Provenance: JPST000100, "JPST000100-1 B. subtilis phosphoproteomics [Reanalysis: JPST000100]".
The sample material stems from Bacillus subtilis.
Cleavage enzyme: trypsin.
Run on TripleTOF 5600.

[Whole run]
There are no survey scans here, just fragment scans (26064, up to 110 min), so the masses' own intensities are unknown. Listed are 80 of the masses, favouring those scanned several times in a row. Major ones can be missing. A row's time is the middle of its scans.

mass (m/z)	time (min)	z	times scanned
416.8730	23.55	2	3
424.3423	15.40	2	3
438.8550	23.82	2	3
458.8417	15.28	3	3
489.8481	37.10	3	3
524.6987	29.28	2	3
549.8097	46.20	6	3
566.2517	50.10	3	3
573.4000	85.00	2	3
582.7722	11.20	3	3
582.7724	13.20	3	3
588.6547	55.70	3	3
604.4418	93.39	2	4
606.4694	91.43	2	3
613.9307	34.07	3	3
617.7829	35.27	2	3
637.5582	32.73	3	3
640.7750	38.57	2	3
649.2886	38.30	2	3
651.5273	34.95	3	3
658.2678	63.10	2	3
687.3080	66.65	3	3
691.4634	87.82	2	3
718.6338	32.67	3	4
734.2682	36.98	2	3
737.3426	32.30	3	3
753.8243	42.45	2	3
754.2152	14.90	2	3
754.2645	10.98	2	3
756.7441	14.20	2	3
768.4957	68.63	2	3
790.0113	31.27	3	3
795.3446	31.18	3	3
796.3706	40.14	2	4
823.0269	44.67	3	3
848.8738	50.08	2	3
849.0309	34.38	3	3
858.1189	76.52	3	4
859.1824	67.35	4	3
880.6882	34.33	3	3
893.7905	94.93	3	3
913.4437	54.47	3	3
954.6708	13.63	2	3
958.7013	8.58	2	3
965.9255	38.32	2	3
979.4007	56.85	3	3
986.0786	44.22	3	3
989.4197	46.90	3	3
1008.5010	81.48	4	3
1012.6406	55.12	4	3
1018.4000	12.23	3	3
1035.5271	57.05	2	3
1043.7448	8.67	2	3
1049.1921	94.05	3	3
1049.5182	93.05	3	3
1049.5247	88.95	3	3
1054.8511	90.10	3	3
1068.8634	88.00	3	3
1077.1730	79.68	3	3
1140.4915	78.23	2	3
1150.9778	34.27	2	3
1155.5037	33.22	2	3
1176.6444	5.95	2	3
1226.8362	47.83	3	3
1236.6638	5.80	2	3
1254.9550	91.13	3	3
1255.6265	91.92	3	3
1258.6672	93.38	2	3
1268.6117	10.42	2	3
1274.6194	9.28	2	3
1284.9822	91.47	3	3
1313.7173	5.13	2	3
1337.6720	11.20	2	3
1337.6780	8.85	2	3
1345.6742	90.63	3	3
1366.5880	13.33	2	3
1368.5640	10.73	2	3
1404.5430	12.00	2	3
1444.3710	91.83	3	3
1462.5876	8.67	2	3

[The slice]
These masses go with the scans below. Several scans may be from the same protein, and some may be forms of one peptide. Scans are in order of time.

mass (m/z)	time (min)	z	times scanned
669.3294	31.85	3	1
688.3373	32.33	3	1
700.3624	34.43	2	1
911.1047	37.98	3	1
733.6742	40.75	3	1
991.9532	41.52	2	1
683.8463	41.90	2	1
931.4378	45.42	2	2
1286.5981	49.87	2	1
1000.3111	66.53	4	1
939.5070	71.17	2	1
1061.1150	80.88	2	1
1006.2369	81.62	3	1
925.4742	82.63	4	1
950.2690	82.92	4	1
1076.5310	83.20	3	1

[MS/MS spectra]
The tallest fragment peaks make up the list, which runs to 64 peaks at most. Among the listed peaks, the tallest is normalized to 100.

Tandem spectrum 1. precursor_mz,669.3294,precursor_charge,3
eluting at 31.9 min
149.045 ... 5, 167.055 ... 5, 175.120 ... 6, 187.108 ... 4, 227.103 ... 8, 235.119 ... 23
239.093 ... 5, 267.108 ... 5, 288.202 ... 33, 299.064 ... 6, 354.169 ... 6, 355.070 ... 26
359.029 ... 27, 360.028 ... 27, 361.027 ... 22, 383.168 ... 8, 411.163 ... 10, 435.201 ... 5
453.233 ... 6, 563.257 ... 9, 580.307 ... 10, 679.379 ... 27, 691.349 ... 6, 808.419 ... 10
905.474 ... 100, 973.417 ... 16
Matched peaks: 175.12 y1 +R, 288.20 y2 +L, 580.31 y4 +YE, 679.38 y5 +V, 808.42 y6 +E, 905.47 y7 +P, 453.23 y7(2+), 411.16 b4, 973.42 b9, 383.17 a4, 227.10 internal PE, 235.12 internal HP, 267.11 internal EH, 435.20 internal PHEA, 563.26 internal PHEAQ, 691.35 internal PHEAQK
Sequence: GSEHPHEAQKPEVYELR
Match confidence: almost certain, 99%

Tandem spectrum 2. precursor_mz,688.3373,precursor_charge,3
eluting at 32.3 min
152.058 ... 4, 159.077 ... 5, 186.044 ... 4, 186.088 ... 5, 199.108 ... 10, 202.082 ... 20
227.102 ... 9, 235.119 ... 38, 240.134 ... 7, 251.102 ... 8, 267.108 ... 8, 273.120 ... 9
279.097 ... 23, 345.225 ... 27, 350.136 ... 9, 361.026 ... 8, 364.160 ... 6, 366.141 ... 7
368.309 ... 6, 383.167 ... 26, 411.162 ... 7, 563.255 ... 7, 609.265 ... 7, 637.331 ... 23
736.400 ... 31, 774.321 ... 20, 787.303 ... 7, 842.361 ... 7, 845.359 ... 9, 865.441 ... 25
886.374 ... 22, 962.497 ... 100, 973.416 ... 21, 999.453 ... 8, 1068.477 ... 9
Relative to scan 1, this peptide measures about 57.02 Da heavier. Shared peaks include that scan's b4 and b9. Moved by the same mass: scan 1's y2 to 345.23 (y3 here), y4 to 637.33 (y5 here), y5 to 736.40 (y6 here), y6 to 865.44 (y7 here), y7 to 962.50 (y8 here).
Matched peaks: 345.23 y3 +LRG, 637.33 y5 +YE, 736.40 y6 +V, 865.44 y7 +E, 962.50 y8 +P, 411.16 b4, 774.32 b7 +PHE, 845.36 b8 +A, 973.42 b9 +Q, 383.17 a4, 199.11 internal PE-28, 227.10 internal PE, 235.12 internal HP, 267.11 internal EH, 364.16 internal EHP, 563.26 internal PHEAQ
Sequence: GSEHPHEAQKPEVYELRG
Match confidence: almost certain, 99%

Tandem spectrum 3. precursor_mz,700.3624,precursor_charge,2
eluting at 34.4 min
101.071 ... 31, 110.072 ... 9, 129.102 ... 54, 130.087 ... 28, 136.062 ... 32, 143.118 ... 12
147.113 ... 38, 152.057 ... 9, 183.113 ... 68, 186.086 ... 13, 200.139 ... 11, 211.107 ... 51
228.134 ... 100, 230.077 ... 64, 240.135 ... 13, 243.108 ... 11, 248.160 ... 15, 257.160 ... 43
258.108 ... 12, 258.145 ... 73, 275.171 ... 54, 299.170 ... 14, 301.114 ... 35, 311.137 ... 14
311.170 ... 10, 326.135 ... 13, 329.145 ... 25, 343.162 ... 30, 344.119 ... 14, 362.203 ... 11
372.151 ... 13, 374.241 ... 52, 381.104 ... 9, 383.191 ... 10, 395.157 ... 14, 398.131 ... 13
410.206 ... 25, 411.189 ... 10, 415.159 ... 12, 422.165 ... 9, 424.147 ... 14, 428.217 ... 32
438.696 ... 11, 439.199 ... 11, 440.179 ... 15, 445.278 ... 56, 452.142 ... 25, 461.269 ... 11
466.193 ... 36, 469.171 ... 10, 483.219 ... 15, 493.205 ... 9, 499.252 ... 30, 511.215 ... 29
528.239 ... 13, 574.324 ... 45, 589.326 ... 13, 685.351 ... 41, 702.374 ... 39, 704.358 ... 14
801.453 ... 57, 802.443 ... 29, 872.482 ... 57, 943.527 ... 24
Matched peaks: 147.11 y1 +K, 275.17 y2 +Q, 374.24 y3 +V, 445.28 y4 +A, 574.32 y5 +E, 702.37 y6 +Q, 801.45 y7 +V, 872.48 y8 +A, 943.53 y9 +A, 228.13 b2 +LN, 343.16 b3 +D, 528.24 b5 +NA, 129.10 y1-18, 130.09 y1-17, 257.16 y2-18, 258.15 y2-17, 685.35 y6-17, 211.11 b2-17, 326.14 b3-17, 439.20 b4-18, 440.18 b4-17, 511.22 b5-17, 200.14 a2, 186.09 internal NA, 230.08 internal ND, 258.11 internal QE, 299.17 internal AVQ, 301.11 internal DNA, 311.14 internal QEA-18, 329.15 internal QEA, 344.12 internal NDN, 372.15 internal DNAA, 415.16 internal NDNA, 428.22 internal AVQE, 101.07 immonium Q
Sequence: LNDNAAVQEAVQK
Match confidence: almost certain, 99%

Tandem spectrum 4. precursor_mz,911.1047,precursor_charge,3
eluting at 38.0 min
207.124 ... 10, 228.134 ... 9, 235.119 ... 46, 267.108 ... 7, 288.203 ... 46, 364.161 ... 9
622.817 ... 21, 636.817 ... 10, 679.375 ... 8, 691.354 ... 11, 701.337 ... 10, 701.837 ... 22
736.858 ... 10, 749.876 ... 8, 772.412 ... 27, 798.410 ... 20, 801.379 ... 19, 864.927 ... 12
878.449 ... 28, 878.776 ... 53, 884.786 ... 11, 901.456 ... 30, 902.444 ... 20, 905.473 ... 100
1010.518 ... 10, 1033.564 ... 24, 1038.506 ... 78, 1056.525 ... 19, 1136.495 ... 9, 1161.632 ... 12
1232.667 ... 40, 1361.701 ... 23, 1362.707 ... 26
Relative to scan 1, the neutral mass is about 725.33 Da heavier. The peaks in common include scan 1's y2, y5 and y7. Shifted by that mass: scan 1's b4 to 1136.50 (b9 here).
Matched peaks: 288.20 y2 +LR, 679.38 y5 +VYE, 905.47 y7 +PE, 1033.56 y8 +K, 1161.63 y9 +Q, 1232.67 y10 +A, 1361.70 y11 +E, 749.88 y12(2+) +H, 798.41 y13(2+) +P, 228.13 b2 +LN, 1136.50 b9, 772.41 b7-98, 901.46 b8-98, 1038.51 b9-98, 636.82 b11-98(2+), 701.34 b12-98(2+), 736.86 b13-98(2+), 864.93 b15-98(2+), 878.45 parent-98(3+), 207.12 internal HP-28, 235.12 internal HP, 267.11 internal EH, 364.16 internal EHP, 691.35 internal PHEAQK, 878.78 parent-98(3+) iso1, 1362.71 y11 iso1
Sequence: LNVYRGS(+79.97)EHPHEAQKPEVYELR
Match confidence: almost certain, 99%

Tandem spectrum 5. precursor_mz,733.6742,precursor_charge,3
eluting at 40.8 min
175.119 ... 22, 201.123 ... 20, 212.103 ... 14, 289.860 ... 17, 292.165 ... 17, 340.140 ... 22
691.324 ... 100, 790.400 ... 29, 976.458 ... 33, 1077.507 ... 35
Matched peaks: 691.32 y6, 790.40 y7 +V, 976.46 y9 +GE, 1077.51 y10 +T, 292.17 b2 +YK, 201.12 internal VT, 212.10 internal PN
Sequence: YKPNMTC(+57.02)QVTGEVSDDNLK
Match confidence: highly likely, 90%

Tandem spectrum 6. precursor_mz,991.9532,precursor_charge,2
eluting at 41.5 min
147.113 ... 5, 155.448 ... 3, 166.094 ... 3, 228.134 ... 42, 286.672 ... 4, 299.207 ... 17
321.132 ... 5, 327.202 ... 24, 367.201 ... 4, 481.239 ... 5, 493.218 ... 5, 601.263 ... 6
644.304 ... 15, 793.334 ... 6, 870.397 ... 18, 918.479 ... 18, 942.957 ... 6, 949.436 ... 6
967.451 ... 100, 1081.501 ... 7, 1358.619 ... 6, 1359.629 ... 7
Matched peaks: 147.11 y1 +K, 367.20 y3 +GY, 481.24 y4 +N, 644.30 y5 +Y, 870.40 y7 +PE, 967.45 y8 +P, 1081.50 y9 +N, 228.13 b3 +GGI, 327.20 b4 +V, 949.44 y8-18, 601.26 y10-17(2+), 1358.62 y12-98, 918.48 b10-98, 299.21 a4, 942.96 parent-98(2+), 1359.63 y12-98 iso1
Sequence: GGIVVTAS(+79.97)HNPPEYNGYK
Match confidence: more likely than not, 75%
Other contenders: GGIVVT(+79.97)ASHNPPEYNGYK (less likely, 25%)
Positional isomers that this scan does not fully resolve.

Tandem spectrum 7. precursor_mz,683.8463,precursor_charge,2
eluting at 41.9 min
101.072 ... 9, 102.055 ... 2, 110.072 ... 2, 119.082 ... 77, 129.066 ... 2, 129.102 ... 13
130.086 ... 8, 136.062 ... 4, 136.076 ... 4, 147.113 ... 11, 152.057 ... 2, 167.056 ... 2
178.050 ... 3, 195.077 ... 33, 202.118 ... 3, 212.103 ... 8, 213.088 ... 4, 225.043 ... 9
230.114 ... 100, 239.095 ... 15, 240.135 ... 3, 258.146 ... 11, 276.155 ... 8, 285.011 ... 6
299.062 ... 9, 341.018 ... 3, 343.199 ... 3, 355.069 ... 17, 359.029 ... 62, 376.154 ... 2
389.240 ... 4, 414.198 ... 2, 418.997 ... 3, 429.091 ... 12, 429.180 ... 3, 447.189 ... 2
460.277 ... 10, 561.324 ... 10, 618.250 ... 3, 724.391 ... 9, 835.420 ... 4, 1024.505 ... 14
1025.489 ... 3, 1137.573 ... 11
Matched peaks: 147.11 y1 +K, 276.16 y2 +E, 389.24 y3 +L, 460.28 y4 +A, 561.32 y5 +T, 724.39 y6 +Y, 1024.51 y9 +GDQ, 1137.57 y10 +L, 230.11 b2 +TQ, 343.20 b3 +L, 129.10 y1-18, 130.09 y1-17, 258.15 y2-18, 835.42 y7-17, 212.10 b2-18, 213.09 b2-17, 202.12 a2, 414.20 internal QLGD, 101.07 immonium Q, 102.06 immonium E, 136.08 immonium Y
Sequence: TQLGDQYTALEK
Match confidence: almost certain, 99%

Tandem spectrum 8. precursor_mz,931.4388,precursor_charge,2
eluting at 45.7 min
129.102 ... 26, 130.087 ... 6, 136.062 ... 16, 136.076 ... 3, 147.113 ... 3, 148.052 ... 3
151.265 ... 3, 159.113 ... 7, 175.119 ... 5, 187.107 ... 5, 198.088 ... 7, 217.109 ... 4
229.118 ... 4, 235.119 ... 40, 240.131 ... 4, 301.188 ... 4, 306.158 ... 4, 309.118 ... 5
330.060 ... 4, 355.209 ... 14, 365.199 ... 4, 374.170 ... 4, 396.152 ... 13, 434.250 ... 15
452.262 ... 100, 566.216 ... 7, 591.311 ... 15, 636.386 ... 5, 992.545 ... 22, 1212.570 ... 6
Matched peaks: 147.11 y1 +K, 355.21 y3 +HA, 452.26 y4 +P, 636.39 y6 +AI, 992.55 y10, 129.10 y1-18, 130.09 y1-17, 434.25 y4-18, 235.12 internal PH, 306.16 internal PHA
Sequence: ES(+79.97)QSSTGIGEGIAIPHAK
Match confidence: less likely, 25%
Other contenders: ESQS(+79.97)STGIGEGIAIPHAK (less likely, 25%); ESQSS(+79.97)TGIGEGIAIPHAK (less likely, 25%); ESQSST(+79.97)GIGEGIAIPHAK (less likely, 20%)
Positional isomers that this scan does not fully resolve.

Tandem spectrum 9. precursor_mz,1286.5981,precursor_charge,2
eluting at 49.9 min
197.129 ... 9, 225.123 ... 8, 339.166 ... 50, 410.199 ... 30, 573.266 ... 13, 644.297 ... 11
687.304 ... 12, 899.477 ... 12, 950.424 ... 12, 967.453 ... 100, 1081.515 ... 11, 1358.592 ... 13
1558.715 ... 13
Matched peaks: 644.30 y5, 967.45 y8 +PPE, 1081.52 y9 +N, 950.42 y8-17, 1358.59 y12-98, 1558.72 y14-98, 225.12 b2-17, 339.17 b3-17, 410.20 b4-17, 573.27 b5-17, 687.30 b7-17, 899.48 b9-17
Sequence: QLNAYGGIVVTAS(+79.97)HNPPEYNGYK
Match confidence: about even, 45%
Other contenders: QLNAYGGIVVT(+79.97)ASHNPPEYNGYK (less likely, 15%); anything else (about even, 40%)
Positional isomers that this scan does not fully resolve.

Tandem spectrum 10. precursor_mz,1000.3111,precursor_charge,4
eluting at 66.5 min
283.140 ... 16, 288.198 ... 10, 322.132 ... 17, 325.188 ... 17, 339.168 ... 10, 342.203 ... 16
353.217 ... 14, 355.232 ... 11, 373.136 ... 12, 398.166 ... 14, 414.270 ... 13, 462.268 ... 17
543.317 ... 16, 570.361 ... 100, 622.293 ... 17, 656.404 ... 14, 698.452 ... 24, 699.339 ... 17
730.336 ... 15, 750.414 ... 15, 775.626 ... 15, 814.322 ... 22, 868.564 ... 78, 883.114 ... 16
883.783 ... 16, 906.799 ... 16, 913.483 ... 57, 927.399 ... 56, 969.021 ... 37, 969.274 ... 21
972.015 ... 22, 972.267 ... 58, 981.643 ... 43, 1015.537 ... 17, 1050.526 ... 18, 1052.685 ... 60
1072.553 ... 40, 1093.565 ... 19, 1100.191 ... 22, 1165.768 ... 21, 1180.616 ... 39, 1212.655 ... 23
Matched peaks: 570.36 y6, 698.45 y7 +K, 868.56 y9 +GI, 981.64 y10 +L, 1052.69 y11 +A, 1165.77 y12 +L, 814.32 b8, 927.40 b9 +I, 322.13 b3-18, 283.14 internal PAN, 325.19 internal NIP, 355.23 internal LALG
Sequence: HAMGTSDNIPANPKRIVVLTNEGTEALLALGIKPVGAVK at M+3
Match confidence: about even, 40%
Other contenders: HAMGTSDNIPAN(+0.98)PKRIVVLTNEGTEALLALGIKPVGAVK at M+2 (less likely, 10%); HAMGTSDNIPANPKRIVVLTN(+0.98)EGTEALLALGIKPVGAVK at M+2 (less likely, 5%); anything else (about even, 45%)
The 1 Da shift has two readings: isotope or deamidation.

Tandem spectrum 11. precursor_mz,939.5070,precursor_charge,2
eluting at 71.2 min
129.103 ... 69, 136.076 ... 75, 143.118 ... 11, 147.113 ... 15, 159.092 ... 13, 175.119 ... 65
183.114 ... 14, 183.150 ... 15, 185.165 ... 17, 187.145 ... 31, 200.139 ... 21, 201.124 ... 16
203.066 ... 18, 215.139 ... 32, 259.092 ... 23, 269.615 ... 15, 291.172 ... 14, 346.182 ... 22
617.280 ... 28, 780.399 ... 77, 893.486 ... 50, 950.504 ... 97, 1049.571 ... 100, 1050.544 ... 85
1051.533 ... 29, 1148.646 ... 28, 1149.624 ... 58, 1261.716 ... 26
Matched peaks: 175.12 y1 +R, 780.40 y8, 893.49 y9 +I, 950.50 y10 +G, 1049.57 y11 +V, 1148.65 y12 +V, 1261.72 y13 +L, 203.07 b2 +SD, 617.28 b6, 136.08 immonium Y
Sequence: SDSDVLLVVGIGGSYLGAR
Match confidence: highly likely, 90%

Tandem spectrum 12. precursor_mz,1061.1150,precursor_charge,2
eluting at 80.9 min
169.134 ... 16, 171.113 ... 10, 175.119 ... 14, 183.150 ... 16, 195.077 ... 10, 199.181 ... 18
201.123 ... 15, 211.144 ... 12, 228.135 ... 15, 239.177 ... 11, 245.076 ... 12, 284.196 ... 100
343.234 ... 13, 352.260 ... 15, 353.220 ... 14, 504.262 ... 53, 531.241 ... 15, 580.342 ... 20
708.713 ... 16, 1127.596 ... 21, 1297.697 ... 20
Matched peaks: 343.23 y3 +PVK, 1127.60 y10, 1297.70 y12 +GI, 171.11 b2 +IG, 284.20 b3 +L, 228.14 internal GLG
Sequence: IGLILGSGLGILADEIENPVK
Match confidence: highly likely, 90%

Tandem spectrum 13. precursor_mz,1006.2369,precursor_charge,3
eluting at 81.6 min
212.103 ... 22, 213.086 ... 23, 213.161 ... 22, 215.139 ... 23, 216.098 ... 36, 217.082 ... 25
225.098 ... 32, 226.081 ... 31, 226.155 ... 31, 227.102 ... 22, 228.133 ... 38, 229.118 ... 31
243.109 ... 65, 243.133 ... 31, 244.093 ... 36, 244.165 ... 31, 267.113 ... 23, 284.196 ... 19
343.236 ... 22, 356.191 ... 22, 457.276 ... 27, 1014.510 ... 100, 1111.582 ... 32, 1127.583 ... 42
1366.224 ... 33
Matched peaks: 343.24 y3 +PVK, 457.28 y4 +N, 1014.51 y9, 1127.58 y10 +L, 243.11 b2 +QN, 356.19 b3 +L, 225.10 b2-18, 226.08 b2-17, 212.10 internal NP, 215.14 internal EI-28, 216.10 internal EN-28, 217.08 internal ES, 226.16 internal PK, 227.10 internal PE, 228.13 internal NL, 243.13 internal EI, 244.09 internal EN, 284.20 internal IGL
Sequence: QNLPESPKIGLILGSGLGILADEIENPVK at M+2
Match confidence: about even, 60%
Other contenders: anything else (about even, 40%)

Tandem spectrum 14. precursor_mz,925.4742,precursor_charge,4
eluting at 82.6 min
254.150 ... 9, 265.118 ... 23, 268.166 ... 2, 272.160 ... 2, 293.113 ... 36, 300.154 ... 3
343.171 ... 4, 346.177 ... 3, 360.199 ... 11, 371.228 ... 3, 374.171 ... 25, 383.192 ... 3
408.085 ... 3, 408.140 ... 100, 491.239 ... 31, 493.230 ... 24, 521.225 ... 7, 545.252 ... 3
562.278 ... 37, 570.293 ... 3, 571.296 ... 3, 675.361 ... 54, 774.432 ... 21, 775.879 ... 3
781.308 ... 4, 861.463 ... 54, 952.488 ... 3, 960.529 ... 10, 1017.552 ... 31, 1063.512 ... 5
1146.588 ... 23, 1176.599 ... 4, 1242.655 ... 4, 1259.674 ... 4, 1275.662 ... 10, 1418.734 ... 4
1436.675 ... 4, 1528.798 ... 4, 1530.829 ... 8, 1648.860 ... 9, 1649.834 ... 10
Matched peaks: 360.20 y3 +QGR, 491.24 y4 +M, 562.28 y5 +A, 675.36 y6 +I, 774.43 y7 +V, 861.46 y8 +S, 960.53 y9 +V, 1017.55 y10 +G, 1146.59 y11 +E, 1259.67 y12 +L, 1530.83 y15 +LGT, 293.11 b2 +YE, 408.14 b3 +D, 521.23 b4 +I, 343.17 y3-17, 545.25 y5-17, 1242.66 y12-17, 265.12 a2, 493.23 a4, 254.15 internal LGT-18, 272.16 internal LGT, 300.15 internal LEG, 371.23 internal VLGT, 374.17 internal PEF, 570.29 internal PEFPV
Sequence: YEDIPEFPVSTVEGHAGQLVLGTLEGVSVIAMQGR
Match confidence: highly likely, 90%

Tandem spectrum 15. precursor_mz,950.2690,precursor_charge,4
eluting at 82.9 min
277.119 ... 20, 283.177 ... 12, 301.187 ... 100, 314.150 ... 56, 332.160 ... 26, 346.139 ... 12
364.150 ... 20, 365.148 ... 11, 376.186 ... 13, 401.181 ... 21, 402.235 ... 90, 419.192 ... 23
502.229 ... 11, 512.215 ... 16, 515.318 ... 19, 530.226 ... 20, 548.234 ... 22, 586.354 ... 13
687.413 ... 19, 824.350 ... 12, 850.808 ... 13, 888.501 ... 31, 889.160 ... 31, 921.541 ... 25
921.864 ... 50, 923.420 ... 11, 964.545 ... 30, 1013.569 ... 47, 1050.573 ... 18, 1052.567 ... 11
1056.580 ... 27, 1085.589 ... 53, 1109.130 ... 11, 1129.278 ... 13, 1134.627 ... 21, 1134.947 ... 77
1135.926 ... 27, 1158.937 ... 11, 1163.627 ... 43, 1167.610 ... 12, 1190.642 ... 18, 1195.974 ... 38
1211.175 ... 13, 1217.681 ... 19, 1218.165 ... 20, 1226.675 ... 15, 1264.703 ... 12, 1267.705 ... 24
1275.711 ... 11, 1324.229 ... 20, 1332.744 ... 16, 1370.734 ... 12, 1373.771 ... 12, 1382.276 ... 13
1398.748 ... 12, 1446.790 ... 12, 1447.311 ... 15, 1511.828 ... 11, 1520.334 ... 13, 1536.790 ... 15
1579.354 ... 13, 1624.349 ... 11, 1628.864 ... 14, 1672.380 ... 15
Matched peaks: 301.19 y3 +GPK, 402.24 y4 +T, 515.32 y5 +L, 586.35 y6 +A, 687.41 y7 +T, 1050.57 y10 +SYI, 1264.70 y12 +LT, 888.50 y17(2+), 1275.71 y24(2+), 850.81 y24(3+), 921.54 y26(3+) +VL, 964.55 y27(3+) +E, 1013.57 y28(3+) +F, 1056.58 y29(3+) +E, 1085.59 y30(3+) +S, 1134.63 y31(3+) +F, 1163.63 y32(3+) +S, 1195.97 y33(3+) +P, 1324.23 b24(2+), 283.18 y3-18, 1217.68 y23-17(2+), 277.12 internal EF, 314.15 internal PSF-18, 332.16 internal PSF, 346.14 internal FSE-18, 364.15 internal FSE, 376.19 internal FEV, 419.19 internal PSFS, 548.23 internal PSFSE
Sequence: IVPSFSEFEVLVSMLTRSAVGQRLTSYITALTGPK
Match confidence: almost certain, 98%

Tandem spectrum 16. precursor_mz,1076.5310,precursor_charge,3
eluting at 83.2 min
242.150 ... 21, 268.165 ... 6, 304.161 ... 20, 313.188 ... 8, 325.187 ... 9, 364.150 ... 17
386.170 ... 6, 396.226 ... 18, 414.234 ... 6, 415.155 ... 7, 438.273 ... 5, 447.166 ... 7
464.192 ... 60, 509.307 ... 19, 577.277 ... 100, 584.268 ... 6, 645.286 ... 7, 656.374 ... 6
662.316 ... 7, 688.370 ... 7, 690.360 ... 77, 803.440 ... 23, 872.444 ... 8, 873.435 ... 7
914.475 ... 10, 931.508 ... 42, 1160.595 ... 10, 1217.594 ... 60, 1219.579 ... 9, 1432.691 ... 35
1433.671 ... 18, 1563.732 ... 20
Matched peaks: 304.16 y2 +ER, 464.19 y3 +C(+57.02), 577.28 y4 +L, 690.36 y5 +I, 803.44 y6 +I, 931.51 y7 +Q, 1217.59 y10 +GND, 1432.69 y12 +SQ, 1563.73 y13 +M, 242.15 b3 +GLA, 313.19 b4 +A, 414.23 b5 +T, 447.17 y3-17, 914.48 y7-17, 396.23 b5-18, 509.31 b6-18, 872.44 b9-18, 364.15 internal SEF, 386.17 internal NAAE, 415.16 internal QGND
Sequence: GLAATISEFINAAEYIMSQGNDQIILC(+57.02)ER
Match confidence: highly likely, 90%

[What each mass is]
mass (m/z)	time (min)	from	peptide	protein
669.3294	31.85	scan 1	GSEHPHEAQKPEVYELR	rplM
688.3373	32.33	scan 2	GSEHPHEAQKPEVYELRG	rplM
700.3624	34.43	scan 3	LNDNAAVQEAVQK	prsA
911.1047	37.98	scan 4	LNVYRGS(+79.97)EHPHEAQKPEVYELR	rplM
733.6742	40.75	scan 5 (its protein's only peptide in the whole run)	YKPNMTC(+57.02)QVTGEVSDDNLK	abrB (rests on one peptide)
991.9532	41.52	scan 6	GGIVVTAS(+79.97)HNPPEYNGYK (site uncertain)	pgcA
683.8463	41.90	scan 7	TQLGDQYTALEK	prsA
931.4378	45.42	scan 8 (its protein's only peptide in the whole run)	ES(+79.97)QSSTGIGEGIAIPHAK (site uncertain)	fruA (rests on one peptide)
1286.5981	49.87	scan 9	QLNAYGGIVVTAS(+79.97)HNPPEYNGYK (only a guess)	pgcA, if the peptide is right
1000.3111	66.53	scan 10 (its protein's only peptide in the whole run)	HAMGTSDNIPANPKRIVVLTNEGTEALLALGIKPVGAVK at M+3 (only a guess)	yfiY, if the peptide is right (rests on one peptide)
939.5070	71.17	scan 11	SDSDVLLVVGIGGSYLGAR	pgi
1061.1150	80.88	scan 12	IGLILGSGLGILADEIENPVK	punA
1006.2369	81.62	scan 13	QNLPESPKIGLILGSGLGILADEIENPVK at M+2 (uncertain)	punA, if the peptide is right
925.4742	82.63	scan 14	YEDIPEFPVSTVEGHAGQLVLGTLEGVSVIAMQGR	punA
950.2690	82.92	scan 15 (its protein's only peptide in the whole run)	IVPSFSEFEVLVSMLTRSAVGQRLTSYITALTGPK	lutB (rests on one peptide)
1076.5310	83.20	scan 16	GLAATISEFINAAEYIMSQGNDQIILC(+57.02)ER	aroA

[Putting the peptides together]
- Scans 1, 2 and 4: 3 peptides of Large ribosomal subunit protein uL13 (rplM, P70974). These scans cover residues 123-145 of its 145 residues.
- Scans 3 and 7: 2 peptides of Foldase protein PrsA (prsA, P24327). These scans cover residues 83-94 and 245-257 of its 292 residues.
- Scans 12 and 14: 2 peptides of Purine nucleoside phosphorylase 1 (punA, P46354). These scans cover residues 22-42 and 45-79 of its 271 residues. Scan 13 may belong here too.